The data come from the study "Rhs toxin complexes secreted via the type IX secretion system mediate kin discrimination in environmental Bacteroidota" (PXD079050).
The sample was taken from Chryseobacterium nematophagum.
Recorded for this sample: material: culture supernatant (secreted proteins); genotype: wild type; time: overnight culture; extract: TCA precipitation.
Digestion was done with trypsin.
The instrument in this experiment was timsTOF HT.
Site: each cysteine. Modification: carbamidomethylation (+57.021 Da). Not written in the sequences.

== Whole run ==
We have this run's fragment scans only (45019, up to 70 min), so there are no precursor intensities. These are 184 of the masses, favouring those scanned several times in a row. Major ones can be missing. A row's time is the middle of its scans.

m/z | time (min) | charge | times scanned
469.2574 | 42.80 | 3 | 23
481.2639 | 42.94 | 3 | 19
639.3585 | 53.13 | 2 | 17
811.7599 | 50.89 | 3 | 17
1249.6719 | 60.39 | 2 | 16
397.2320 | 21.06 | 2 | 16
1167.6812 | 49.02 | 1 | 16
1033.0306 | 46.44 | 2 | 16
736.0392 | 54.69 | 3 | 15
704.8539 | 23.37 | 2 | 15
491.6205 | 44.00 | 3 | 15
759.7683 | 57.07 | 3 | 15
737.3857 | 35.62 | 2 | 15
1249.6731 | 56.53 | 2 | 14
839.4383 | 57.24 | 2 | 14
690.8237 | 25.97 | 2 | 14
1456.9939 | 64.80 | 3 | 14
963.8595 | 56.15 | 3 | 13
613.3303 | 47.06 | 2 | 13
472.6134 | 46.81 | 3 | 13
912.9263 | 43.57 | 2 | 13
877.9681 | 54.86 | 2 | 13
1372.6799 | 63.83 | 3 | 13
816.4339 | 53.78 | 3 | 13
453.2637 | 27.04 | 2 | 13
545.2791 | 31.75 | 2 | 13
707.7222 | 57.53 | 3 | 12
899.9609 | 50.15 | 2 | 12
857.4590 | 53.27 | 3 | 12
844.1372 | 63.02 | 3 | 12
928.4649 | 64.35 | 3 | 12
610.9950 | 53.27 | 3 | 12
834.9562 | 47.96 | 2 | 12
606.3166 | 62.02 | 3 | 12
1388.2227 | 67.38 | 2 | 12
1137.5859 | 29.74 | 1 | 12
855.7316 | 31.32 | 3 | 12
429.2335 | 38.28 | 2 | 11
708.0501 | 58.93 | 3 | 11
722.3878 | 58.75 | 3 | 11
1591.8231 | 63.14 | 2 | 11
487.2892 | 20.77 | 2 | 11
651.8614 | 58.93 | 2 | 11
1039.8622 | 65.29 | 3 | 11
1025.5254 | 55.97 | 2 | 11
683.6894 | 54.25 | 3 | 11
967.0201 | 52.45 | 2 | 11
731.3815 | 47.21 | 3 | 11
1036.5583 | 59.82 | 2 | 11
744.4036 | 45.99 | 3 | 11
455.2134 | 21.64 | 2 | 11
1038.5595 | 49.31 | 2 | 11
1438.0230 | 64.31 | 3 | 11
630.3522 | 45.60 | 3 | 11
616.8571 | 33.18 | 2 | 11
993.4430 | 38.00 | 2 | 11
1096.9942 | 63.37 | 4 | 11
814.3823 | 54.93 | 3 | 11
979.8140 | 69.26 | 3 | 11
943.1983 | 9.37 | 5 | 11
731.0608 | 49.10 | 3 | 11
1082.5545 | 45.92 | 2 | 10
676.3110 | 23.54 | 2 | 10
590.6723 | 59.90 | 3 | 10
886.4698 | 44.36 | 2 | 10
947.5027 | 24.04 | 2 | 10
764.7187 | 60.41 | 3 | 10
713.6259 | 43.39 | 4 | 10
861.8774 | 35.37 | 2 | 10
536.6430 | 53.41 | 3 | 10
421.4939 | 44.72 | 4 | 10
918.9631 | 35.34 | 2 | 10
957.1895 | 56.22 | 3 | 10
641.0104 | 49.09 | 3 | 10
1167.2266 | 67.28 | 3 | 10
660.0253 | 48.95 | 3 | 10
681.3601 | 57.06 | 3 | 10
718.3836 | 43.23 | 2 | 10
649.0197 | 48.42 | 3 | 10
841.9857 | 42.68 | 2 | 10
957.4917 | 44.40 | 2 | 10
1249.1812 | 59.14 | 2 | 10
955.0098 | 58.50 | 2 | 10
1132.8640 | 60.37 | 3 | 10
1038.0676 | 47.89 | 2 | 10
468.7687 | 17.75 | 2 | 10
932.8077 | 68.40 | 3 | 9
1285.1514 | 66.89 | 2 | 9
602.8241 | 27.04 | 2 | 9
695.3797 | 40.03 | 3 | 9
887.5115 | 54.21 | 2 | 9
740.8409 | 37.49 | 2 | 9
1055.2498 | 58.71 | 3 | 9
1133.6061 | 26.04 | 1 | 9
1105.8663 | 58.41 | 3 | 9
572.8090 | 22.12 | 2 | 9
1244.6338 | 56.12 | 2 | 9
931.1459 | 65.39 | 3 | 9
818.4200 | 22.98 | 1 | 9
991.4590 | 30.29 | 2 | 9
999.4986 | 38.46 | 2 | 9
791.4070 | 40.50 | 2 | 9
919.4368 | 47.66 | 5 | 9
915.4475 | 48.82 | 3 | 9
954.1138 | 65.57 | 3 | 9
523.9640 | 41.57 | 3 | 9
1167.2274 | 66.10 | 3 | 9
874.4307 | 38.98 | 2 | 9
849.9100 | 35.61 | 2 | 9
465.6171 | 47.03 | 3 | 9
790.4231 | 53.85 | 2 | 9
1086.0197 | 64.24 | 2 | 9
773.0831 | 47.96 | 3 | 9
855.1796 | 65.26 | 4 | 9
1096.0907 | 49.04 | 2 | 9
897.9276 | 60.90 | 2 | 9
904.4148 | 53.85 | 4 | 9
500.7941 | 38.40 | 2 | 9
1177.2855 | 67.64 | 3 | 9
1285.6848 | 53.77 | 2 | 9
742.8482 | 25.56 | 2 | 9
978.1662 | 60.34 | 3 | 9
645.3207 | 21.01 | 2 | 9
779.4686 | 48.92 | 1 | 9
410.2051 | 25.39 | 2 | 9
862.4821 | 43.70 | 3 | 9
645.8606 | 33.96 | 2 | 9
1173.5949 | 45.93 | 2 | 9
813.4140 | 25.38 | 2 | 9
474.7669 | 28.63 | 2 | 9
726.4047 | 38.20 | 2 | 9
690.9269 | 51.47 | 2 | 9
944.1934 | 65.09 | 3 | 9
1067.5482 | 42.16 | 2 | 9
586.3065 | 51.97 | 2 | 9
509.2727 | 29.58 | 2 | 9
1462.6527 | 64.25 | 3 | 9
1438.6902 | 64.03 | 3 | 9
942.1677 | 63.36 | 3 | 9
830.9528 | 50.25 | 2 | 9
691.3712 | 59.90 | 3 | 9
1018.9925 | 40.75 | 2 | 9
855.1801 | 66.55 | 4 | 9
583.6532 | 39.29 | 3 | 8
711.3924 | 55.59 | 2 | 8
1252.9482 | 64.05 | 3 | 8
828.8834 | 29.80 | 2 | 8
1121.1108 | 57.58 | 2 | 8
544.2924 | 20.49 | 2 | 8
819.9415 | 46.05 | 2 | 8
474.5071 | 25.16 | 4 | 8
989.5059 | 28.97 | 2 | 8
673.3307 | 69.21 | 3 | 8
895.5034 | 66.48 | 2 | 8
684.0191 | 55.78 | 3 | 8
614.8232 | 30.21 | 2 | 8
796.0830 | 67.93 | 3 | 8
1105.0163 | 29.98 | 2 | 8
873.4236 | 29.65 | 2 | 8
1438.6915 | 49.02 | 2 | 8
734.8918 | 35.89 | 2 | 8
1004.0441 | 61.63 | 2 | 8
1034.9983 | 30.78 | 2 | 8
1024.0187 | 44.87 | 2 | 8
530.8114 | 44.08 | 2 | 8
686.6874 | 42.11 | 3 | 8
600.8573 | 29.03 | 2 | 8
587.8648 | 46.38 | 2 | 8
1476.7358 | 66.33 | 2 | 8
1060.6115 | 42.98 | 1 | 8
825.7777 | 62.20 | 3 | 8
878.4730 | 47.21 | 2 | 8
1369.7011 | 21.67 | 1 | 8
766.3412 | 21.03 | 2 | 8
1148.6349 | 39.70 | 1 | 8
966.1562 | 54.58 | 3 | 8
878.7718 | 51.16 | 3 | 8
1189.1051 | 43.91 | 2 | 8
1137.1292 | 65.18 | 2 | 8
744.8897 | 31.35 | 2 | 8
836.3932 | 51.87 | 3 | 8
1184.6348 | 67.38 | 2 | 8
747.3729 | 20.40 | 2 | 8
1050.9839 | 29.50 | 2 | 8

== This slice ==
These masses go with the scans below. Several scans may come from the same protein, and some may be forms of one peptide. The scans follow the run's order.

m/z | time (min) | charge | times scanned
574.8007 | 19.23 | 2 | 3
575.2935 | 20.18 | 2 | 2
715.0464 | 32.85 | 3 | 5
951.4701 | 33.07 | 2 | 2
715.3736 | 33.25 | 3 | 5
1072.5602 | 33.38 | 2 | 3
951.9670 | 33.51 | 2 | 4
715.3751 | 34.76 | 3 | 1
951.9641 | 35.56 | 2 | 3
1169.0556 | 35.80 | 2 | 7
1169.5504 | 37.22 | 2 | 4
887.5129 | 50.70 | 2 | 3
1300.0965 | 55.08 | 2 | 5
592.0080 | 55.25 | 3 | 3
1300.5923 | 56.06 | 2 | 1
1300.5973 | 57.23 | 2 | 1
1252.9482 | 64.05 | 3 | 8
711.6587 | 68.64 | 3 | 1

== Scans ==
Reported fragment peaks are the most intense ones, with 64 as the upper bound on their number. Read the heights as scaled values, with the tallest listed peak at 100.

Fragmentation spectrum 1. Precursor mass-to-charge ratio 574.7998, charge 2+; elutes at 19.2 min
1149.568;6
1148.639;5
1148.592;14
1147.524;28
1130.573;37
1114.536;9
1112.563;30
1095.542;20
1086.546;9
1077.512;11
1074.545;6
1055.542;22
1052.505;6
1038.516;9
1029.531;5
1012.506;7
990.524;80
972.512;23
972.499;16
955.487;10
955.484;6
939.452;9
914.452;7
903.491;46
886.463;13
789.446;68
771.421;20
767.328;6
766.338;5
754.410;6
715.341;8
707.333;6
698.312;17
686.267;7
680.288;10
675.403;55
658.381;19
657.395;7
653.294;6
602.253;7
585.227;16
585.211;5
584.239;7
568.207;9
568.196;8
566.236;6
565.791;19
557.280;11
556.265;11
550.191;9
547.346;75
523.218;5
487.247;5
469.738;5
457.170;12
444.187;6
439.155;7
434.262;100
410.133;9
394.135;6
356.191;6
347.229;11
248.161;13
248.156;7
Candidate peptides:
* GTSNNQISVTK (prob. 99%)
Source protein: T9SS C-terminal target domain-containing protein (D1632_17425, A0A3M7L956)
Annotated peaks:
1149.568;6 <?>
1148.639;5 <?>
1148.592;14 <prec>
1147.524;28 <?>
1130.573;37 <?>
1114.536;9 <?>
1112.563;30 <?>
1095.542;20 <?>
1086.546;9 <?>
1077.512;11 <?>
1074.545;6 <y10-17>
1055.542;22 <?>
1052.505;6 <?>
1038.516;9 <?>
1029.531;5 <?>
1012.506;7 <?>
990.524;80 <y9>
972.512;23 <y9-18>
972.499;16 <?>
955.487;10 <?>
955.484;6 <?>
939.452;9 <?>
914.452;7 <?>
903.491;46 <y8>
886.463;13 <y8-17>
789.446;68 <y7>
771.421;20 <?>
767.328;6 <?>
766.338;5 <?>
754.410;6 <?>
715.341;8 <b7>
707.333;6 <?>
698.312;17 <b7-17>
686.267;7 <?>
680.288;10 <?>
675.403;55 <y6>
658.381;19 <y6-17>
657.395;7 <y6-18>
653.294;6 <?>
602.253;7 <b6>
585.227;16 <b6-17>
585.211;5 <?>
584.239;7 <b6-18>
568.207;9 <?>
568.196;8 <?>
566.236;6 <?>
565.791;19 <prec-18^2>
557.280;11 <?>
556.265;11 <?>
550.191;9 <?>
547.346;75 <y5>
523.218;5 <?>
487.247;5 <y9-17^2>
469.738;5 <?>
457.170;12 <b5-17>
444.187;6 <int. SNNQ>
439.155;7 <?>
434.262;100 <y4>
410.133;9 <?>
394.135;6 <?>
356.191;6 <int. NQI>
347.229;11 <y3>
248.161;13 <y2>
248.156;7 <?>

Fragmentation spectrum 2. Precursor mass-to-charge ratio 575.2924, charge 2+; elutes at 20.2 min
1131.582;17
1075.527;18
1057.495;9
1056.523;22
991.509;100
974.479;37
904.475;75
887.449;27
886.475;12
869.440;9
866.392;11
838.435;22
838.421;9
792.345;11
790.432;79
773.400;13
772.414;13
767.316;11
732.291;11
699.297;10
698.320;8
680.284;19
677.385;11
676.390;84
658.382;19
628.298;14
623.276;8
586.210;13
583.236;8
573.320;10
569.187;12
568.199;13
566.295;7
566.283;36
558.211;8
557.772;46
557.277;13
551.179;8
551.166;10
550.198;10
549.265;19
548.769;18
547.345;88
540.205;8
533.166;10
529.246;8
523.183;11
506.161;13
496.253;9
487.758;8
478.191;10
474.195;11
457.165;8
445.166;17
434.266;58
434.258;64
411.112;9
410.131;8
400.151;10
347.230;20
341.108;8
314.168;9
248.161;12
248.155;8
Relative to scan 1, the neutral mass is about 0.99 Da heavier. The peaks in common include that scan's y2, y3, y4 and y5. Moved by the same mass: scan 1's y6 to 676.39, y7 to 790.43, y8 to 904.48, y9 to 991.51.
Candidate peptides:
* GTSNNQ(+0.98)ISVTK (prob. 99%)
Source protein: T9SS C-terminal target domain-containing protein (D1632_17425, A0A3M7L956)
Annotated peaks:
1131.582;17 <?>
1075.527;18 <y10-17>
1057.495;9 <?>
1056.523;22 <?>
991.509;100 <y9>
974.479;37 <y9-17>
904.475;75 <y8>
887.449;27 <y8-17>
886.475;12 <?>
869.440;9 <?>
866.392;11 <?>
838.435;22 <?>
838.421;9 <?>
792.345;11 <?>
790.432;79 <y7>
773.400;13 <y7-17>
772.414;13 <y7-18>
767.316;11 <?>
732.291;11 <?>
699.297;10 <b7-17>
698.320;8 <?>
680.284;19 <?>
677.385;11 <?>
676.390;84 <y6>
658.382;19 <y6-18>
628.298;14 <?>
623.276;8 <?>
586.210;13 <b6-17>
583.236;8 <?>
573.320;10 <?>
569.187;12 <?>
568.199;13 <?>
566.295;7 <?>
566.283;36 <prec-18^2>
558.211;8 <?>
557.772;46 <?>
557.277;13 <?>
551.179;8 <?>
551.166;10 <?>
550.198;10 <?>
549.265;19 <?>
548.769;18 <?>
547.345;88 <y5>
540.205;8 <?>
533.166;10 <?>
529.246;8 <?>
523.183;11 <?>
506.161;13 <?>
496.253;9 <y9^2>
487.758;8 <?>
478.191;10 <?>
474.195;11 <b5>
457.165;8 <b5-17>
445.166;17 <int. SNNQ(+0.98)>
434.266;58 <?>
434.258;64 <y4>
411.112;9 <?>
410.131;8 <?>
400.151;10 <?>
347.230;20 <y3>
341.108;8 <?>
314.168;9 <?>
248.161;12 <y2>
248.155;8 <?>

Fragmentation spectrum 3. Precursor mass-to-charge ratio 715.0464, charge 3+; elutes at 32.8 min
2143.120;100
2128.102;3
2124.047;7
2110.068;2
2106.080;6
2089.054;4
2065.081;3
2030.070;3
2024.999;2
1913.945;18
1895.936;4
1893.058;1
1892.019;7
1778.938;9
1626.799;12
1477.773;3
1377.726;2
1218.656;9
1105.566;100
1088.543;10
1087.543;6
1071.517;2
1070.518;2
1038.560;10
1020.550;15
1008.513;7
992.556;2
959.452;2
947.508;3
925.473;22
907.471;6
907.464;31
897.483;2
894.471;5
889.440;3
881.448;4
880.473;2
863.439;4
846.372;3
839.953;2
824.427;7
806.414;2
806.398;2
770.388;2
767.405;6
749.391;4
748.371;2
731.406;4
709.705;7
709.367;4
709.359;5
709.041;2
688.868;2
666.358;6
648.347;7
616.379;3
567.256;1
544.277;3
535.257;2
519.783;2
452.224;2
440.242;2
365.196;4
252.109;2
Candidate peptides:
* NHLTSLTGTLPNYDNNKLK (prob. 98%)
Source protein: T9SS C-terminal target domain-containing protein (D1632_17425, A0A3M7L956)
Annotated peaks:
2143.120;100 <prec>
2128.102;3 <?>
2124.047;7 <?>
2110.068;2 <?>
2106.080;6 <?>
2089.054;4 <?>
2065.081;3 <?>
2030.070;3 <?>
2024.999;2 <?>
1913.945;18 <?>
1895.936;4 <?>
1893.058;1 <?>
1892.019;7 <y17>
1778.938;9 <y16>
1626.799;12 <?>
1477.773;3 <y13>
1377.726;2 <?>
1218.656;9 <y10>
1105.566;100 <y9>
1088.543;10 <y9-17>
1087.543;6 <?>
1071.517;2 <?>
1070.518;2 <?>
1038.560;10 <b10>
1020.550;15 <b10-18>
1008.513;7 <y8>
992.556;2 <?>
959.452;2 <?>
947.508;3 <?>
925.473;22 <b9>
907.471;6 <?>
907.464;31 <b9-18>
897.483;2 <a9>
894.471;5 <y7>
889.440;3 <?>
881.448;4 <y16-17^2>
880.473;2 <?>
863.439;4 <?>
846.372;3 <?>
839.953;2 <?>
824.427;7 <b8>
806.414;2 <b8-18>
806.398;2 <?>
770.388;2 <?>
767.405;6 <b7>
749.391;4 <b7-18>
748.371;2 <?>
731.406;4 <y6>
709.705;7 <prec-17^3+i>
709.367;4 <prec-17^3>
709.359;5 <?>
709.041;2 <prec-18^3>
688.868;2 <y12^2>
666.358;6 <b6>
648.347;7 <b6-18>
616.379;3 <y5>
567.256;1 <?>
544.277;3 <y9-18^2>
535.257;2 <?>
519.783;2 <b10^2>
452.224;2 <?>
440.242;2 <?>
365.196;4 <b3>
252.109;2 <b2>

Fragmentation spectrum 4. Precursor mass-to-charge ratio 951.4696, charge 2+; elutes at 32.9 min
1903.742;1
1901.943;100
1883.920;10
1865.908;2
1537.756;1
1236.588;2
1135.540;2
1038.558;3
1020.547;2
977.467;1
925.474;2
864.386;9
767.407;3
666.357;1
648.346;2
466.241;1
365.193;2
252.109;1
Compared with scan 3, this peptide measures about 241.19 Da lighter. Shared peaks include that scan's b2, b3, b6, b7, b9 and b10. Moved by the same mass: that scan's y9 to 864.39 (y7 here), y10 to 977.47 (y8 here), y13 to 1236.59 (y11 here), y16 to 1537.76 (y14 here).
Candidate peptides:
* NHLTSLTGTLPNYDNNK (prob. 90%)
Source protein: T9SS C-terminal target domain-containing protein (D1632_17425, A0A3M7L956)
Annotated peaks:
1903.742;1 <?>
1901.943;100 <prec>
1883.920;10 <?>
1865.908;2 <?>
1537.756;1 <y14>
1236.588;2 <y11>
1135.540;2 <y10>
1038.558;3 <b10>
1020.547;2 <b10-18>
977.467;1 <y8>
925.474;2 <b9>
864.386;9 <y7>
767.407;3 <b7>
666.357;1 <b6>
648.346;2 <b6-18>
466.241;1 <b4>
365.193;2 <b3>
252.109;1 <b2>

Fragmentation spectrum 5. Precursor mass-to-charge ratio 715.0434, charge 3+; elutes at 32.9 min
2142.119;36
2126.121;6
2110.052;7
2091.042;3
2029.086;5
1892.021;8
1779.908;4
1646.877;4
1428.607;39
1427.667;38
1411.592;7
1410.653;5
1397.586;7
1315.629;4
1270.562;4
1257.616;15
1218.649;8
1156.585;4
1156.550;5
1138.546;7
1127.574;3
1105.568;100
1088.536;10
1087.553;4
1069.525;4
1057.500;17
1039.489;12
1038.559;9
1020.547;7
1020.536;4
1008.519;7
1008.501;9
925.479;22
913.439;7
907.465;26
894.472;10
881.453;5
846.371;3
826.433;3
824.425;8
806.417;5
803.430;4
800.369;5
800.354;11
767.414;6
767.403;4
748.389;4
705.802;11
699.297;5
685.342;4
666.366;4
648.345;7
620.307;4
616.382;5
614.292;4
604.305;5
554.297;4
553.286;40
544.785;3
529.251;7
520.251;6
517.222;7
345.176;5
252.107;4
Same precursor as scan 3 and at about the same time. Shared peaks include scan 3's b9, b10, y5, y7, y8, y9, y10 and y17.
Candidate peptides:
* NHLTSLTGTLPNYDNNKLK (prob. 98%)
Source protein: T9SS C-terminal target domain-containing protein (D1632_17425, A0A3M7L956)
Annotated peaks:
2142.119;36 <?>
2126.121;6 <?>
2110.052;7 <?>
2091.042;3 <?>
2029.086;5 <y18>
1892.021;8 <y17>
1779.908;4 <?>
1646.877;4 <?>
1428.607;39 <?>
1427.667;38 <?>
1411.592;7 <?>
1410.653;5 <?>
1397.586;7 <?>
1315.629;4 <?>
1270.562;4 <?>
1257.616;15 <?>
1218.649;8 <y10>
1156.585;4 <?>
1156.550;5 <?>
1138.546;7 <?>
1127.574;3 <?>
1105.568;100 <y9>
1088.536;10 <y9-17>
1087.553;4 <y9-18>
1069.525;4 <?>
1057.500;17 <?>
1039.489;12 <?>
1038.559;9 <b10>
1020.547;7 <b10-18>
1020.536;4 <?>
1008.519;7 <y8>
1008.501;9 <?>
925.479;22 <b9>
913.439;7 <?>
907.465;26 <b9-18>
894.472;10 <y7>
881.453;5 <y16-17^2>
846.371;3 <?>
826.433;3 <?>
824.425;8 <b8>
806.417;5 <b8-18>
803.430;4 <?>
800.369;5 <?>
800.354;11 <?>
767.414;6 <?>
767.403;4 <b7>
748.389;4 <?>
705.802;11 <?>
699.297;5 <?>
685.342;4 <?>
666.366;4 <b6>
648.345;7 <b6-18>
620.307;4 <?>
616.382;5 <y5>
614.292;4 <?>
604.305;5 <?>
554.297;4 <?>
553.286;40 <y9^2>
544.785;3 <?>
529.251;7 <?>
520.251;6 <?>
517.222;7 <?>
345.176;5 <?>
252.107;4 <b2>

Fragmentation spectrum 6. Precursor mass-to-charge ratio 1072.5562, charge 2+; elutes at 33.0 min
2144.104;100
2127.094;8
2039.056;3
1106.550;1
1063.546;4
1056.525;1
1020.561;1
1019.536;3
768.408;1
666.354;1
Candidate peptides:
* NHLTSLTGTLPNYDNN(+0.98)KLK (prob. 20%)
* NHLTSLTGTLPNYDN(+0.98)NKLK (prob. 20%)
* NHLTSLTGTLPN(+0.98)YDNNKLK (prob. 15%)
The peaks do not settle the modification site.
Source protein: T9SS C-terminal target domain-containing protein (D1632_17425, A0A3M7L956), if the peptide is right
Annotated peaks (top candidate):
2144.104;100 <prec>
2127.094;8 <?>
2039.056;3 <?>
1106.550;1 <y9>
1063.546;4 <prec-18^2>
1056.525;1 <?>
1020.561;1 <b10-18>
1019.536;3 <?>
768.408;1 <?>
666.354;1 <b6>

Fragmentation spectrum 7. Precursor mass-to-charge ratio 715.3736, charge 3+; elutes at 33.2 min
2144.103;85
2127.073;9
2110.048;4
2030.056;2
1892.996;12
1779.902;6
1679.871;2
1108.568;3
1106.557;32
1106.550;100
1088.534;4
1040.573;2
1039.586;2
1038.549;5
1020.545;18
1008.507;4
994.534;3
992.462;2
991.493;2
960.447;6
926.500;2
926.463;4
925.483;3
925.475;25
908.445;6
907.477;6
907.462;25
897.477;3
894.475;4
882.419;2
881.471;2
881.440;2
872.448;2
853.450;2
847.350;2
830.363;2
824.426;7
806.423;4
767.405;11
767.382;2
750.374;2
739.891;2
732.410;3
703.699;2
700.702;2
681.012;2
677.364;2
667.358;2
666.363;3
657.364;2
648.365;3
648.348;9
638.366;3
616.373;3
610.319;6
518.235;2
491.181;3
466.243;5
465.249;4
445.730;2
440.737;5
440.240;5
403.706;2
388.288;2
Relative to scan 3, this peptide measures about 0.98 Da heavier. Shared peaks include scan 3's b6, b7, b8, b9, b10, y5 and y7. Shifted by that mass: scan 3's y9 to 1106.55, y16 to 1779.90, y17 to 1893.00.
Candidate peptides:
* NHLTSLTGTLPN(+0.98)YDNNKLK (prob. 80%)
Source protein: T9SS C-terminal target domain-containing protein (D1632_17425, A0A3M7L956), if the peptide is right
Annotated peaks:
2144.103;85 <prec>
2127.073;9 <?>
2110.048;4 <?>
2030.056;2 <y18>
1892.996;12 <y17>
1779.902;6 <y16>
1679.871;2 <?>
1108.568;3 <?>
1106.557;32 <?>
1106.550;100 <y9>
1088.534;4 <y9-18>
1040.573;2 <?>
1039.586;2 <?>
1038.549;5 <b10>
1020.545;18 <b10-18>
1008.507;4 <?>
994.534;3 <?>
992.462;2 <y8-17>
991.493;2 <y8-18>
960.447;6 <?>
926.500;2 <?>
926.463;4 <?>
925.483;3 <?>
925.475;25 <b9>
908.445;6 <b9-17>
907.477;6 <?>
907.462;25 <b9-18>
897.477;3 <a9>
894.475;4 <y7>
882.419;2 <?>
881.471;2 <?>
881.440;2 <y16-18^2>
872.448;2 <?>
853.450;2 <?>
847.350;2 <?>
830.363;2 <?>
824.426;7 <b8>
806.423;4 <b8-18>
767.405;11 <b7>
767.382;2 <?>
750.374;2 <b7-17>
739.891;2 <y13^2>
732.410;3 <?>
703.699;2 <?>
700.702;2 <?>
681.012;2 <?>
677.364;2 <?>
667.358;2 <?>
666.363;3 <b6>
657.364;2 <?>
648.365;3 <?>
648.348;9 <b6-18>
638.366;3 <a6>
616.373;3 <y5>
610.319;6 <y10^2>
518.235;2 <?>
491.181;3 <?>
466.243;5 <b4>
465.249;4 <?>
445.730;2 <?>
440.737;5 <?>
440.240;5 <?>
403.706;2 <b8-18^2>
388.288;2 <y3>

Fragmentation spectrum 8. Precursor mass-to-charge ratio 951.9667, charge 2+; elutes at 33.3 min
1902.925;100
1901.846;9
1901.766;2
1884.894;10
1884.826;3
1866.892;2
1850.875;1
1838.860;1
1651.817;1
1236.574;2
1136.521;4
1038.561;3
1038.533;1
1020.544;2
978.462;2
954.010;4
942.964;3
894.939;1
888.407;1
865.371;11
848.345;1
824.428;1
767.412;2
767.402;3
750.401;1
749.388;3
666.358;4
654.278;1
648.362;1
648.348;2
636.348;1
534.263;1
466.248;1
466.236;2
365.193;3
Against scan 4, this peptide measures about 0.99 Da heavier. Recurring here: scan 4's b3, b4, b6, b7 and b10. Moved by the same mass: scan 4's y7 to 865.37, y8 to 978.46, y10 to 1136.52.
Candidate peptides:
* NHLTSLTGTLPNYDNN(+0.98)K (prob. 50%)
* NHLTSLTGTLPNYDN(+0.98)NK (prob. 40%)
The peaks do not settle the modification site.
Source protein: T9SS C-terminal target domain-containing protein (D1632_17425, A0A3M7L956)
Annotated peaks (top candidate):
1902.925;100 <prec>
1901.846;9 <?>
1901.766;2 <?>
1884.894;10 <?>
1884.826;3 <?>
1866.892;2 <?>
1850.875;1 <?>
1838.860;1 <?>
1651.817;1 <y15>
1236.574;2 <?>
1136.521;4 <y10>
1038.561;3 <b10>
1038.533;1 <?>
1020.544;2 <b10-18>
978.462;2 <y8>
954.010;4 <?>
942.964;3 <prec-18^2>
894.939;1 <y16^2>
888.407;1 <?>
865.371;11 <y7>
848.345;1 <y7-17>
824.428;1 <b8>
767.412;2 <?>
767.402;3 <b7>
750.401;1 <?>
749.388;3 <b7-18>
666.358;4 <b6>
654.278;1 <y5>
648.362;1 <?>
648.348;2 <b6-18>
636.348;1 <?>
534.263;1 <?>
466.248;1 <?>
466.236;2 <b4>
365.193;3 <b3>

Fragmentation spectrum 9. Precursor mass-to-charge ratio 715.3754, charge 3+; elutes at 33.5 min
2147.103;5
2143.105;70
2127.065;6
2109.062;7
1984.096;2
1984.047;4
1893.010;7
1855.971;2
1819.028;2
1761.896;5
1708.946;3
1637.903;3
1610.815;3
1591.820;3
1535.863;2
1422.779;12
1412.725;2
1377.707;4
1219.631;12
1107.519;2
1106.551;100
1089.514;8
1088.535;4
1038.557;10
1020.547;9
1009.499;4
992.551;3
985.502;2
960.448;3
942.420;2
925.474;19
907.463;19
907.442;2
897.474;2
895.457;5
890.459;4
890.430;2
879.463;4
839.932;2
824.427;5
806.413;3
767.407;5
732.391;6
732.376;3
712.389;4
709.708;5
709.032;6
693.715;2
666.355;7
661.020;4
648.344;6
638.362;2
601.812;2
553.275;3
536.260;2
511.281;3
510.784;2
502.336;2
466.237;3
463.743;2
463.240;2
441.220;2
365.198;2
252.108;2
Relative to scan 3, this peptide measures about 0.99 Da heavier. Recurring here: that scan's b2, b3, b6, b7, b8, b9 and b10. Moved by the same mass: that scan's y6 to 732.39, y7 to 895.46, y8 to 1009.50, y9 to 1106.55, y10 to 1219.63.
Candidate peptides:
* NHLTSLTGTLPNYDN(+0.98)NKLK (prob. 90%)
Source protein: T9SS C-terminal target domain-containing protein (D1632_17425, A0A3M7L956)
Annotated peaks:
2147.103;5 <?>
2143.105;70 <?>
2127.065;6 <?>
2109.062;7 <?>
1984.096;2 <?>
1984.047;4 <?>
1893.010;7 <y17>
1855.971;2 <?>
1819.028;2 <?>
1761.896;5 <y16-18>
1708.946;3 <?>
1637.903;3 <?>
1610.815;3 <?>
1591.820;3 <y14>
1535.863;2 <?>
1422.779;12 <?>
1412.725;2 <b13>
1377.707;4 <y12>
1219.631;12 <y10>
1107.519;2 <?>
1106.551;100 <y9>
1089.514;8 <y9-17>
1088.535;4 <y9-18>
1038.557;10 <b10>
1020.547;9 <b10-18>
1009.499;4 <y8>
992.551;3 <?>
985.502;2 <?>
960.448;3 <?>
942.420;2 <?>
925.474;19 <b9>
907.463;19 <b9-18>
907.442;2 <?>
897.474;2 <a9>
895.457;5 <y7>
890.459;4 <y16^2>
890.430;2 <?>
879.463;4 <?>
839.932;2 <y15^2>
824.427;5 <b8>
806.413;3 <b8-18>
767.407;5 <b7>
732.391;6 <y6>
732.376;3 <?>
712.389;4 <?>
709.708;5 <prec-17^3>
709.032;6 <?>
693.715;2 <?>
666.355;7 <b6>
661.020;4 <?>
648.344;6 <b6-18>
638.362;2 <a6>
601.812;2 <y10-17^2>
553.275;3 <b5>
536.260;2 <?>
511.281;3 <b10-18^2+i>
510.784;2 <b10-18^2>
502.336;2 <y4>
466.237;3 <b4>
463.743;2 <?>
463.240;2 <b9^2>
441.220;2 <?>
365.198;2 <b3>
252.108;2 <b2>

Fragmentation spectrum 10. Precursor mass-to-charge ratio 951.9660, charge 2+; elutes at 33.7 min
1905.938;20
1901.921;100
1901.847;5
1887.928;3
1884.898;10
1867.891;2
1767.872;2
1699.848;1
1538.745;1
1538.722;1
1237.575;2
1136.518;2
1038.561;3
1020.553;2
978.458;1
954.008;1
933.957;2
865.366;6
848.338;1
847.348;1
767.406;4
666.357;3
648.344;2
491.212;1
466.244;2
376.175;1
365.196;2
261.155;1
Relative to scan 4, the neutral mass is about 0.99 Da heavier. Shared peaks include that scan's b3, b4, b6, b7 and b10. Shifted by that mass: scan 4's y7 to 865.37, y8 to 978.46, y10 to 1136.52, y11 to 1237.58, y14 to 1538.72.
Candidate peptides:
* NHLTSLTGTLPNYDN(+0.98)NK (prob. 85%)
* NHLTSLTGTLPNYDNN(+0.98)K (prob. 15%)
The peaks do not settle the modification site.
Source protein: T9SS C-terminal target domain-containing protein (D1632_17425, A0A3M7L956)
Annotated peaks (top candidate):
1905.938;20 <?>
1901.921;100 <?>
1901.847;5 <?>
1887.928;3 <?>
1884.898;10 <?>
1867.891;2 <?>
1767.872;2 <?>
1699.848;1 <?>
1538.745;1 <?>
1538.722;1 <y14>
1237.575;2 <y11>
1136.518;2 <y10>
1038.561;3 <b10>
1020.553;2 <b10-18>
978.458;1 <y8>
954.008;1 <?>
933.957;2 <?>
865.366;6 <y7>
848.338;1 <y7-17>
847.348;1 <y7-18>
767.406;4 <b7>
666.357;3 <b6>
648.344;2 <b6-18>
491.212;1 <y4>
466.244;2 <b4>
376.175;1 <y3>
365.196;2 <b3>
261.155;1 <y2>

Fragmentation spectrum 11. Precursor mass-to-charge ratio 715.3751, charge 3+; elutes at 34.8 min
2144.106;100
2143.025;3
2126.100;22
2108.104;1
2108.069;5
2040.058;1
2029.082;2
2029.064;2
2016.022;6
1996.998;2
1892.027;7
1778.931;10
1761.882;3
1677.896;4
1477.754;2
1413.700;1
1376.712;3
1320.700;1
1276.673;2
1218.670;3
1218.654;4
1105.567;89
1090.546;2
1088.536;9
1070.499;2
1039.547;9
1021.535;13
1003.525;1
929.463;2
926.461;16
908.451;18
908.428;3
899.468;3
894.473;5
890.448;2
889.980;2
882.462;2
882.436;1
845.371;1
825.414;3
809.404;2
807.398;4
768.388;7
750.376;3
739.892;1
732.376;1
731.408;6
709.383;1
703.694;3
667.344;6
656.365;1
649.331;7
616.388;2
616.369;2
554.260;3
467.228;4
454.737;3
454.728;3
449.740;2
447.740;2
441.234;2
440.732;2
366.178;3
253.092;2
Relative to scan 3, the neutral mass is about 0.99 Da heavier. Recurring here: that scan's y5, y6, y7, y9, y10, y13, y16 and y17. Moved by the same mass: scan 3's b2 to 253.09, b3 to 366.18, b6 to 667.34, b7 to 768.39, b8 to 825.41.
Candidate peptides:
* N(+0.98)HLTSLTGTLPNYDNNKLK (prob. 99%)
Source protein: T9SS C-terminal target domain-containing protein (D1632_17425, A0A3M7L956)
Annotated peaks:
2144.106;100 <prec>
2143.025;3 <?>
2126.100;22 <?>
2108.104;1 <?>
2108.069;5 <?>
2040.058;1 <?>
2029.082;2 <?>
2029.064;2 <y18>
2016.022;6 <?>
1996.998;2 <?>
1892.027;7 <y17>
1778.931;10 <y16>
1761.882;3 <y16-17>
1677.896;4 <y15>
1477.754;2 <y13>
1413.700;1 <b13>
1376.712;3 <y12>
1320.700;1 <?>
1276.673;2 <?>
1218.670;3 <?>
1218.654;4 <y10>
1105.567;89 <y9>
1090.546;2 <?>
1088.536;9 <y9-17>
1070.499;2 <?>
1039.547;9 <b10>
1021.535;13 <b10-18>
1003.525;1 <?>
929.463;2 <?>
926.461;16 <b9>
908.451;18 <b9-18>
908.428;3 <?>
899.468;3 <?>
894.473;5 <y7>
890.448;2 <?>
889.980;2 <y16^2>
882.462;2 <?>
882.436;1 <?>
845.371;1 <?>
825.414;3 <b8>
809.404;2 <?>
807.398;4 <b8-18>
768.388;7 <b7>
750.376;3 <b7-18>
739.892;1 <?>
732.376;1 <?>
731.408;6 <y6>
709.383;1 <?>
703.694;3 <?>
667.344;6 <b6>
656.365;1 <?>
649.331;7 <b6-18>
616.388;2 <?>
616.369;2 <y5>
554.260;3 <b5>
467.228;4 <b4>
454.737;3 <?>
454.728;3 <b9-18^2>
449.740;2 <?>
447.740;2 <y7^2>
441.234;2 <?>
440.732;2 <?>
366.178;3 <b3>
253.092;2 <b2>

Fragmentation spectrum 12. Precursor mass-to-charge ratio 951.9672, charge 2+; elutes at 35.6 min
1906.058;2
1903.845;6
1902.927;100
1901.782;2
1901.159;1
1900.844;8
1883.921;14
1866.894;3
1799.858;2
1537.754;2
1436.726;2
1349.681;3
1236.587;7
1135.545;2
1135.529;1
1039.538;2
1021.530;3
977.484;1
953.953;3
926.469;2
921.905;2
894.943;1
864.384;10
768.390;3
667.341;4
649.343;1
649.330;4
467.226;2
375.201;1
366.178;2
Compared with scan 4, this peptide measures about 1.00 Da heavier. Recurring here: that scan's y7, y8, y10, y11 and y14. Moved by the same mass: that scan's b4 to 467.23, b6 to 667.34, b7 to 768.39, b9 to 926.47, b10 to 1039.54.
Candidate peptides:
* N(+0.98)HLTSLTGTLPNYDNNK (prob. 85%)
Source protein: T9SS C-terminal target domain-containing protein (D1632_17425, A0A3M7L956)
Annotated peaks:
1906.058;2 <?>
1903.845;6 <?>
1902.927;100 <prec>
1901.782;2 <?>
1901.159;1 <?>
1900.844;8 <?>
1883.921;14 <?>
1866.894;3 <?>
1799.858;2 <?>
1537.754;2 <y14>
1436.726;2 <y13>
1349.681;3 <y12>
1236.587;7 <y11>
1135.545;2 <y10>
1135.529;1 <?>
1039.538;2 <b10>
1021.530;3 <b10-18>
977.484;1 <y8>
953.953;3 <?>
926.469;2 <b9>
921.905;2 <?>
894.943;1 <?>
864.384;10 <y7>
768.390;3 <b7>
667.341;4 <b6>
649.343;1 <?>
649.330;4 <b6-18>
467.226;2 <b4>
375.201;1 <y3>
366.178;2 <b3>

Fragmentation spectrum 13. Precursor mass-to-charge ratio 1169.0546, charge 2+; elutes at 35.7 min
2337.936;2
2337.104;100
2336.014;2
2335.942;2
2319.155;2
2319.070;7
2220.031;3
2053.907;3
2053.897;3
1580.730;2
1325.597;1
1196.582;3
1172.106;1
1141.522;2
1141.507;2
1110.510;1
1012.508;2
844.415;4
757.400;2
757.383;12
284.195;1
Candidate peptides:
* GILYYNDSTNPSPASPPTASER (prob. 60%)
Source protein: T9SS C-terminal target domain-containing protein (D1632_17425, A0A3M7L956), if the peptide is right
Annotated peaks:
2337.936;2 <?>
2337.104;100 <prec>
2336.014;2 <?>
2335.942;2 <?>
2319.155;2 <?>
2319.070;7 <?>
2220.031;3 <?>
2053.907;3 <y19>
2053.897;3 <?>
1580.730;2 <b15>
1325.597;1 <b12>
1196.582;3 <y12>
1172.106;1 <?>
1141.522;2 <b10>
1141.507;2 <?>
1110.510;1 <?>
1012.508;2 <y10>
844.415;4 <y8>
757.400;2 <?>
757.383;12 <y7>
284.195;1 <b3>

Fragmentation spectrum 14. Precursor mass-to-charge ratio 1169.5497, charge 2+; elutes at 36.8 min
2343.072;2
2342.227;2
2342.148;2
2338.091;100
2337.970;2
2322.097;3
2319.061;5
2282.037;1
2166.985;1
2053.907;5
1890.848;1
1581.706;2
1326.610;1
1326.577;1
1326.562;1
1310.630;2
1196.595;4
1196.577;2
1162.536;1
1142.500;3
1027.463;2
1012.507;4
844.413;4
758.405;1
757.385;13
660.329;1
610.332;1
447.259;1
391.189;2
Candidate peptides:
* GILYYN(+0.98)DSTNPSPASPPTASER (prob. 25%)
* GILYYNDSTNPSPASPPTASER as its M+1 isotope (prob. 20%)
Source protein: T9SS C-terminal target domain-containing protein (D1632_17425, A0A3M7L956), if the peptide is right
Annotated peaks (top candidate):
2343.072;2 <?>
2342.227;2 <?>
2342.148;2 <?>
2338.091;100 <prec>
2337.970;2 <?>
2322.097;3 <?>
2319.061;5 <?>
2282.037;1 <?>
2166.985;1 <?>
2053.907;5 <?>
1890.848;1 <?>
1581.706;2 <b15>
1326.610;1 <?>
1326.577;1 <b12>
1326.562;1 <?>
1310.630;2 <y13>
1196.595;4 <y12>
1196.577;2 <?>
1162.536;1 <?>
1142.500;3 <b10>
1027.463;2 <?>
1012.507;4 <y10>
844.413;4 <y8>
758.405;1 <?>
757.385;13 <y7>
660.329;1 <y6>
610.332;1 <b5>
447.259;1 <b4>
391.189;2 <y3>

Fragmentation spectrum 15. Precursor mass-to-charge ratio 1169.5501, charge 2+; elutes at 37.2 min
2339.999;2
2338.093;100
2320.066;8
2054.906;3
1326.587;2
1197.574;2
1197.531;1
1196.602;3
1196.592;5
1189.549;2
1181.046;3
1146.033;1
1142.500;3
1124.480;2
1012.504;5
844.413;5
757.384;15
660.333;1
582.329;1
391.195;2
Candidate peptides:
* GILYYN(+0.98)DSTNPSPASPPTASER (prob. 55%)
* GILYYNDSTN(+0.98)PSPASPPTASER (prob. 30%)
The peaks do not settle the modification site.
Source protein: T9SS C-terminal target domain-containing protein (D1632_17425, A0A3M7L956)
Annotated peaks (top candidate):
2339.999;2 <?>
2338.093;100 <prec>
2320.066;8 <?>
2054.906;3 <y19>
1326.587;2 <b12>
1197.574;2 <?>
1197.531;1 <?>
1196.602;3 <?>
1196.592;5 <y12>
1189.549;2 <?>
1181.046;3 <?>
1146.033;1 <?>
1142.500;3 <b10>
1124.480;2 <b10-18>
1012.504;5 <y10>
844.413;5 <y8>
757.384;15 <y7>
660.333;1 <y6>
582.329;1 <?>
391.195;2 <y3>

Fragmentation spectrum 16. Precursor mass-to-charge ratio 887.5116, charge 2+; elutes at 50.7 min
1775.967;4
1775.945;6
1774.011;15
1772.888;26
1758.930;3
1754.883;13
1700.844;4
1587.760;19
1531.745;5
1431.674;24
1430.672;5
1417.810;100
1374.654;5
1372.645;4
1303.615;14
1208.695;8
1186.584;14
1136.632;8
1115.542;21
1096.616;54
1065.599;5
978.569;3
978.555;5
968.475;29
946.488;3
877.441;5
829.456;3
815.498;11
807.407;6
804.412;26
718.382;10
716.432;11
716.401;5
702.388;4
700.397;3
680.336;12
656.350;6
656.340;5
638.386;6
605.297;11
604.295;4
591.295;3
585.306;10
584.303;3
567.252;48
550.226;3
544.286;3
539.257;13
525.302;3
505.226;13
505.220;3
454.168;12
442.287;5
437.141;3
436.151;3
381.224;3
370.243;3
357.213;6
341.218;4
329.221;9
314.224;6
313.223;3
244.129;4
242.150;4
Candidate peptides:
* SVGIPLAASYVGATVQLK (prob. 90%)
Source protein: T9SS C-terminal target domain-containing protein (D1632_17425, A0A3M7L956)
Annotated peaks:
1775.967;4 <?>
1775.945;6 <?>
1774.011;15 <prec>
1772.888;26 <?>
1758.930;3 <?>
1754.883;13 <?>
1700.844;4 <?>
1587.760;19 <?>
1531.745;5 <?>
1431.674;24 <?>
1430.672;5 <?>
1417.810;100 <y14>
1374.654;5 <?>
1372.645;4 <?>
1303.615;14 <?>
1208.695;8 <?>
1186.584;14 <?>
1136.632;8 <y11>
1115.542;21 <?>
1096.616;54 <?>
1065.599;5 <y10>
978.569;3 <?>
978.555;5 <y9>
968.475;29 <?>
946.488;3 <?>
877.441;5 <?>
829.456;3 <?>
815.498;11 <y8>
807.407;6 <?>
804.412;26 <?>
718.382;10 <?>
716.432;11 <y7>
716.401;5 <?>
702.388;4 <?>
700.397;3 <y14-18^2>
680.336;12 <?>
656.350;6 <?>
656.340;5 <?>
638.386;6 <b7>
605.297;11 <?>
604.295;4 <?>
591.295;3 <?>
585.306;10 <?>
584.303;3 <?>
567.252;48 <?>
550.226;3 <?>
544.286;3 <?>
539.257;13 <?>
525.302;3 <?>
505.226;13 <?>
505.220;3 <?>
454.168;12 <?>
442.287;5 <?>
437.141;3 <?>
436.151;3 <?>
381.224;3 <?>
370.243;3 <y3-18>
357.213;6 <b4>
341.218;4 <int. VQL>
329.221;9 <a4>
314.224;6 <?>
313.223;3 <?>
244.129;4 <b3>
242.150;4 <?>

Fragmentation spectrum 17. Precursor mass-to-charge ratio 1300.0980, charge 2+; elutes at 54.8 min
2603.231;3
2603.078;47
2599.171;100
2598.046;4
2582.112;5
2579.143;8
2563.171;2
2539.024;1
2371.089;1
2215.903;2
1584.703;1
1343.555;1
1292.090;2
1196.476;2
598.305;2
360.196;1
Candidate peptides:
* VEVNSGSGWVQIFSDDTNSSEWR (prob. 60%)
Source protein: T9SS C-terminal target domain-containing protein (D1632_17425, A0A3M7L956), if the peptide is right
Annotated peaks:
2603.231;3 <?>
2603.078;47 <?>
2599.171;100 <prec>
2598.046;4 <?>
2582.112;5 <?>
2579.143;8 <?>
2563.171;2 <?>
2539.024;1 <?>
2371.089;1 <y21>
2215.903;2 <?>
1584.703;1 <y13>
1343.555;1 <y11>
1292.090;2 <?>
1196.476;2 <y10>
598.305;2 <?>
360.196;1 <?>

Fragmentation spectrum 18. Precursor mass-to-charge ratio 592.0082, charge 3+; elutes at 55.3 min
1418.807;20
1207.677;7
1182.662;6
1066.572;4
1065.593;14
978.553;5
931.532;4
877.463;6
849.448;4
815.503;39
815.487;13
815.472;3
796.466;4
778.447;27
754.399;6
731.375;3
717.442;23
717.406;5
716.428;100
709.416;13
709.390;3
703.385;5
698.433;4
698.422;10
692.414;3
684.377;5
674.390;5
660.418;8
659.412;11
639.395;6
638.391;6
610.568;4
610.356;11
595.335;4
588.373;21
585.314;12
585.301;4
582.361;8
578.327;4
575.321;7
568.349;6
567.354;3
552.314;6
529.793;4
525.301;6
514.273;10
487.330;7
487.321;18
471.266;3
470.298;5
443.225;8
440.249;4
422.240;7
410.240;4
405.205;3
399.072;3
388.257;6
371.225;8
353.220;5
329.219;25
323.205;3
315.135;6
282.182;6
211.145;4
Same neutral mass as scan 16, at another charge, but 5 min later. Recurring here: scan 16's b7, y7, y8, y9 and y10.
Candidate peptides:
* SVGIPLAASYVGATVQLK (prob. 99%)
Source protein: T9SS C-terminal target domain-containing protein (D1632_17425, A0A3M7L956)
Annotated peaks:
1418.807;20 <?>
1207.677;7 <y12>
1182.662;6 <?>
1066.572;4 <?>
1065.593;14 <y10>
978.553;5 <y9>
931.532;4 <?>
877.463;6 <?>
849.448;4 <?>
815.503;39 <y8>
815.487;13 <?>
815.472;3 <?>
796.466;4 <b9>
778.447;27 <b9-18>
754.399;6 <?>
731.375;3 <?>
717.442;23 <?>
717.406;5 <?>
716.428;100 <y7>
709.416;13 <b8>
709.390;3 <?>
703.385;5 <?>
698.433;4 <?>
698.422;10 <y7-18>
692.414;3 <?>
684.377;5 <?>
674.390;5 <?>
660.418;8 <y6+i>
659.412;11 <y6>
639.395;6 <?>
638.391;6 <b7>
610.568;4 <?>
610.356;11 <?>
595.335;4 <y12-18^2>
588.373;21 <y5>
585.314;12 <?>
585.301;4 <?>
582.361;8 <?>
578.327;4 <?>
575.321;7 <?>
568.349;6 <?>
567.354;3 <b6>
552.314;6 <?>
529.793;4 <?>
525.301;6 <?>
514.273;10 <?>
487.330;7 <?>
487.321;18 <y4>
471.266;3 <?>
470.298;5 <y4-17>
443.225;8 <?>
440.249;4 <int. PLAAS>
422.240;7 <?>
410.240;4 <?>
405.205;3 <?>
399.072;3 <?>
388.257;6 <y3>
371.225;8 <y3-17>
353.220;5 <int. PLAA>
329.219;25 <?>
323.205;3 <?>
315.135;6 <?>
282.182;6 <int. PLA>
211.145;4 <int. IP>

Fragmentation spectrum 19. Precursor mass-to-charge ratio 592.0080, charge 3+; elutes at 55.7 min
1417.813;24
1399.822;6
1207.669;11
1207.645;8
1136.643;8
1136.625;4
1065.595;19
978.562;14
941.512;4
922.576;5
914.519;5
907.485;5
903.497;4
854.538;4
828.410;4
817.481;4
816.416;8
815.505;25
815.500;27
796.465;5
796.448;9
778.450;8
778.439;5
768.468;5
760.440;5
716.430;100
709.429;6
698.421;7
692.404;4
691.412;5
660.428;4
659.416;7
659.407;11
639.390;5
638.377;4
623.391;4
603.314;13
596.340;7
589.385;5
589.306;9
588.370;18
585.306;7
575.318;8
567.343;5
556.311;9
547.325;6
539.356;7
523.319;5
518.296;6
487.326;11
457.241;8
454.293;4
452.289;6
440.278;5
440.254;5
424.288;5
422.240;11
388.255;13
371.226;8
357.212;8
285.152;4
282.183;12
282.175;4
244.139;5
Same precursor as scan 18 and at about the same time. Recurring here: that scan's y4, y5, y6, y7, y8, y9, y10 and y12.
Candidate peptides:
* SVGIPLAASYVGATVQLK (prob. 99%)
Source protein: T9SS C-terminal target domain-containing protein (D1632_17425, A0A3M7L956)
Annotated peaks:
1417.813;24 <y14>
1399.822;6 <?>
1207.669;11 <y12>
1207.645;8 <?>
1136.643;8 <?>
1136.625;4 <y11>
1065.595;19 <y10>
978.562;14 <y9>
941.512;4 <b10-18>
922.576;5 <?>
914.519;5 <?>
907.485;5 <?>
903.497;4 <?>
854.538;4 <?>
828.410;4 <?>
817.481;4 <?>
816.416;8 <?>
815.505;25 <?>
815.500;27 <y8>
796.465;5 <?>
796.448;9 <b9>
778.450;8 <b9-18>
778.439;5 <?>
768.468;5 <?>
760.440;5 <?>
716.430;100 <y7>
709.429;6 <b8>
698.421;7 <y7-18>
692.404;4 <?>
691.412;5 <b8-18>
660.428;4 <?>
659.416;7 <?>
659.407;11 <y6>
639.390;5 <?>
638.377;4 <b7>
623.391;4 <?>
603.314;13 <int. PLAASY>
596.340;7 <?>
589.385;5 <?>
589.306;9 <?>
588.370;18 <y5>
585.306;7 <?>
575.318;8 <?>
567.343;5 <b6>
556.311;9 <?>
547.325;6 <?>
539.356;7 <a6>
523.319;5 <?>
518.296;6 <?>
487.326;11 <y4>
457.241;8 <?>
454.293;4 <?>
452.289;6 <?>
440.278;5 <?>
440.254;5 <?>
424.288;5 <?>
422.240;11 <?>
388.255;13 <y3>
371.226;8 <y3-17>
357.212;8 <b4>
285.152;4 <?>
282.183;12 <int. PLA>
282.175;4 <?>
244.139;5 <?>

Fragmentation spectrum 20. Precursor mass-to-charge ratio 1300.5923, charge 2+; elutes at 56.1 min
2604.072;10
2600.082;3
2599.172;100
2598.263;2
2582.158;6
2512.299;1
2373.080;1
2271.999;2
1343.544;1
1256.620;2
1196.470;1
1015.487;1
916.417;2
Candidate peptides:
* VEVNSGSGWVQIFSDDTNSSEWR as its M+1 isotope (prob. 55%)
Source protein: T9SS C-terminal target domain-containing protein (D1632_17425, A0A3M7L956), if the peptide is right
Annotated peaks:
2604.072;10 <?>
2600.082;3 <?>
2599.172;100 <prec>
2598.263;2 <?>
2582.158;6 <?>
2512.299;1 <?>
2373.080;1 <?>
2271.999;2 <y20>
1343.544;1 <y11>
1256.620;2 <b12>
1196.470;1 <y10>
1015.487;1 <b10>
916.417;2 <b9>

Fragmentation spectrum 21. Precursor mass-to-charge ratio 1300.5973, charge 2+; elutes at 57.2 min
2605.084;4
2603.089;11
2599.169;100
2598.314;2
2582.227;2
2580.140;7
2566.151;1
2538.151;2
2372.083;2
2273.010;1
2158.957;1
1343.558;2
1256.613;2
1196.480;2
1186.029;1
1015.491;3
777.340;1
Candidate peptides:
* VEVNSGSGWVEIFSDDTNSSEWR (prob. 90%)
Source protein: T9SS C-terminal target domain-containing protein (D1632_17425, A0A3M7L956) (or a close relative)
Annotated peaks:
2605.084;4 <?>
2603.089;11 <?>
2599.169;100 <?>
2598.314;2 <?>
2582.227;2 <?>
2580.140;7 <?>
2566.151;1 <?>
2538.151;2 <?>
2372.083;2 <y21>
2273.010;1 <y20>
2158.957;1 <y19>
1343.558;2 <y11>
1256.613;2 <?>
1196.480;2 <y10>
1186.029;1 <?>
1015.491;3 <b10>
777.340;1 <?>

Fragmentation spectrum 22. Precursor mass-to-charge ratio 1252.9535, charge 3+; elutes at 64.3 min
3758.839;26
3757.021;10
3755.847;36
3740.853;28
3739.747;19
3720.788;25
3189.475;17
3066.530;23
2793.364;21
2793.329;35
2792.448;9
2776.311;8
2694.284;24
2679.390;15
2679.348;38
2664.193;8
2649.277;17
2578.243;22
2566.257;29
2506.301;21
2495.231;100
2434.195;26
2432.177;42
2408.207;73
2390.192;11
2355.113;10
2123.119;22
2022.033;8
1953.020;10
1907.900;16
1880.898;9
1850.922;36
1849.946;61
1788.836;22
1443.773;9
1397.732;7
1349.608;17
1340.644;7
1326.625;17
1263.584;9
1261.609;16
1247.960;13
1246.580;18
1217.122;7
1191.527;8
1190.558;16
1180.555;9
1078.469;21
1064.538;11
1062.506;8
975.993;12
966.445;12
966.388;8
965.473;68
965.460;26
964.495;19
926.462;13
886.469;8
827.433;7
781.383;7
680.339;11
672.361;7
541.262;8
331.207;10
Candidate peptides:
* NGTFEASEQILASPTSTATPVTNLFDVPSTAYN(+0.98)GVR (prob. 60%)
Source protein: T9SS C-terminal target domain-containing protein (D1632_17425, A0A3M7L956), if the peptide is right
Annotated peaks:
3758.839;26 <?>
3757.021;10 <?>
3755.847;36 <?>
3740.853;28 <?>
3739.747;19 <?>
3720.788;25 <?>
3189.475;17 <?>
3066.530;23 <?>
2793.364;21 <?>
2793.329;35 <?>
2792.448;9 <?>
2776.311;8 <?>
2694.284;24 <?>
2679.390;15 <?>
2679.348;38 <?>
2664.193;8 <?>
2649.277;17 <?>
2578.243;22 <b25>
2566.257;29 <?>
2506.301;21 <?>
2495.231;100 <?>
2434.195;26 <?>
2432.177;42 <?>
2408.207;73 <?>
2390.192;11 <?>
2355.113;10 <?>
2123.119;22 <?>
2022.033;8 <?>
1953.020;10 <?>
1907.900;16 <?>
1880.898;9 <?>
1850.922;36 <y17>
1849.946;61 <?>
1788.836;22 <b18-17>
1443.773;9 <?>
1397.732;7 <?>
1349.608;17 <?>
1340.644;7 <?>
1326.625;17 <y12>
1263.584;9 <?>
1261.609;16 <b12>
1247.960;13 <?>
1246.580;18 <?>
1217.122;7 <?>
1191.527;8 <?>
1190.558;16 <b11>
1180.555;9 <?>
1078.469;21 <?>
1064.538;11 <y10>
1062.506;8 <?>
975.993;12 <?>
966.445;12 <?>
966.388;8 <?>
965.473;68 <y9>
965.460;26 <?>
964.495;19 <?>
926.462;13 <?>
886.469;8 <?>
827.433;7 <?>
781.383;7 <y7>
680.339;11 <y6>
672.361;7 <?>
541.262;8 <?>
331.207;10 <y3>

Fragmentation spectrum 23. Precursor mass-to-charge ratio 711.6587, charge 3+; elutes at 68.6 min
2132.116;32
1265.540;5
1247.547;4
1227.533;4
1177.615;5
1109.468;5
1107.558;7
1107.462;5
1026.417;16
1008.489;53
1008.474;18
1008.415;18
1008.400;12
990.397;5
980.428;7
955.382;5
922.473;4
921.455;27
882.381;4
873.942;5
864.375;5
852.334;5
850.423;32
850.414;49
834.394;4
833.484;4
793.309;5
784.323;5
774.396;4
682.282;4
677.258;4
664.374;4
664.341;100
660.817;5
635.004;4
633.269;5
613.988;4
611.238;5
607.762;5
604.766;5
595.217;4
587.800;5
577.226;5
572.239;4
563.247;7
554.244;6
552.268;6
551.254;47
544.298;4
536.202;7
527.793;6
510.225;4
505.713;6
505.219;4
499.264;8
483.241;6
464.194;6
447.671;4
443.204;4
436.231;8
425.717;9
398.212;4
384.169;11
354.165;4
Candidate peptides:
* GWTGSTYSDAVSAWIDFNR (prob. 90%)
Source protein: T9SS C-terminal target domain-containing protein (D1632_17425, A0A3M7L956)
Annotated peaks:
2132.116;32 <?>
1265.540;5 <b13-18>
1247.547;4 <?>
1227.533;4 <?>
1177.615;5 <?>
1109.468;5 <?>
1107.558;7 <y9>
1107.462;5 <b11-18>
1026.417;16 <b10>
1008.489;53 <y8>
1008.474;18 <?>
1008.415;18 <?>
1008.400;12 <b10-18>
990.397;5 <?>
980.428;7 <?>
955.382;5 <b9>
922.473;4 <?>
921.455;27 <y7>
882.381;4 <?>
873.942;5 <?>
864.375;5 <?>
852.334;5 <?>
850.423;32 <y6>
850.414;49 <?>
834.394;4 <?>
833.484;4 <?>
793.309;5 <?>
784.323;5 <?>
774.396;4 <?>
682.282;4 <?>
677.258;4 <?>
664.374;4 <?>
664.341;100 <y5>
660.817;5 <?>
635.004;4 <?>
633.269;5 <?>
613.988;4 <?>
611.238;5 <?>
607.762;5 <?>
604.766;5 <?>
595.217;4 <?>
587.800;5 <?>
577.226;5 <?>
572.239;4 <?>
563.247;7 <?>
554.244;6 <?>
552.268;6 <?>
551.254;47 <y4>
544.298;4 <?>
536.202;7 <?>
527.793;6 <?>
510.225;4 <?>
505.713;6 <?>
505.219;4 <?>
499.264;8 <?>
483.241;6 <?>
464.194;6 <?>
447.671;4 <?>
443.204;4 <?>
436.231;8 <y3>
425.717;9 <y6^2>
398.212;4 <?>
384.169;11 <b4-18>
354.165;4 <?>

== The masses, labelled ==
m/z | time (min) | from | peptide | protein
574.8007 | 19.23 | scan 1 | GTSNNQISVTK | T9SS C-terminal target domain-containing protein (A0A3M7L956)
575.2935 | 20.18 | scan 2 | GTSNNQ(+0.98)ISVTK | T9SS C-terminal target domain-containing protein (A0A3M7L956)
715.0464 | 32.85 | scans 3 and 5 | NHLTSLTGTLPNYDNNKLK | T9SS C-terminal target domain-containing protein (A0A3M7L956)
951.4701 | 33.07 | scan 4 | NHLTSLTGTLPNYDNNK | T9SS C-terminal target domain-containing protein (A0A3M7L956)
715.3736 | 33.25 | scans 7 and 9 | NHLTSLTGTLPNYDN(+0.98)NKLK | T9SS C-terminal target domain-containing protein (A0A3M7L956)
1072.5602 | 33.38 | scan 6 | NHLTSLTGTLPNYDNN(+0.98)KLK (only a guess) | T9SS C-terminal target domain-containing protein (A0A3M7L956), if the peptide is right
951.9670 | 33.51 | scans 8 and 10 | NHLTSLTGTLPNYDN(+0.98)NK (site uncertain) | T9SS C-terminal target domain-containing protein (A0A3M7L956)
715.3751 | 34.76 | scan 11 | N(+0.98)HLTSLTGTLPNYDNNKLK | T9SS C-terminal target domain-containing protein (A0A3M7L956)
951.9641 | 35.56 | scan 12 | N(+0.98)HLTSLTGTLPNYDNNK | T9SS C-terminal target domain-containing protein (A0A3M7L956)
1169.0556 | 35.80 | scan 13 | GILYYNDSTNPSPASPPTASER (uncertain) | T9SS C-terminal target domain-containing protein (A0A3M7L956), if the peptide is right
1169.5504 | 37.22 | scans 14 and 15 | GILYYN(+0.98)DSTNPSPASPPTASER (site uncertain) | T9SS C-terminal target domain-containing protein (A0A3M7L956)
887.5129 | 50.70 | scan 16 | SVGIPLAASYVGATVQLK | T9SS C-terminal target domain-containing protein (A0A3M7L956)
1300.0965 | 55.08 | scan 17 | VEVNSGSGWVQIFSDDTNSSEWR (uncertain) | T9SS C-terminal target domain-containing protein (A0A3M7L956), if the peptide is right
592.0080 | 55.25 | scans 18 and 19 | SVGIPLAASYVGATVQLK | T9SS C-terminal target domain-containing protein (A0A3M7L956)
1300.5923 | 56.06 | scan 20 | VEVNSGSGWVQIFSDDTNSSEWR as its M+1 isotope (uncertain) | T9SS C-terminal target domain-containing protein (A0A3M7L956), if the peptide is right
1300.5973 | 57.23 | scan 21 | VEVNSGSGWVEIFSDDTNSSEWR | T9SS C-terminal target domain-containing protein (A0A3M7L956) (or a close relative)
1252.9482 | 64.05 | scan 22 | NGTFEASEQILASPTSTATPVTNLFDVPSTAYN(+0.98)GVR (uncertain) | T9SS C-terminal target domain-containing protein (A0A3M7L956), if the peptide is right
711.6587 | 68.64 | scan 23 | GWTGSTYSDAVSAWIDFNR | T9SS C-terminal target domain-containing protein (A0A3M7L956)

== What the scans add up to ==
- Scans 1, 2, 3, 4, 5, 8, 9, 10, 11, 12, 15, 16, 18, 19, 21 and 23: 7 peptides of T9SS C-terminal target domain-containing protein (D1632_17425, A0A3M7L956). These scans cover residues 120-179, 446-467, 632-642 and 896-914 of its 1504 residues. 1 of the peptides could also come from a close relative. Scans 6, 7, 13, 14, 17, 20 and 22 may belong here too.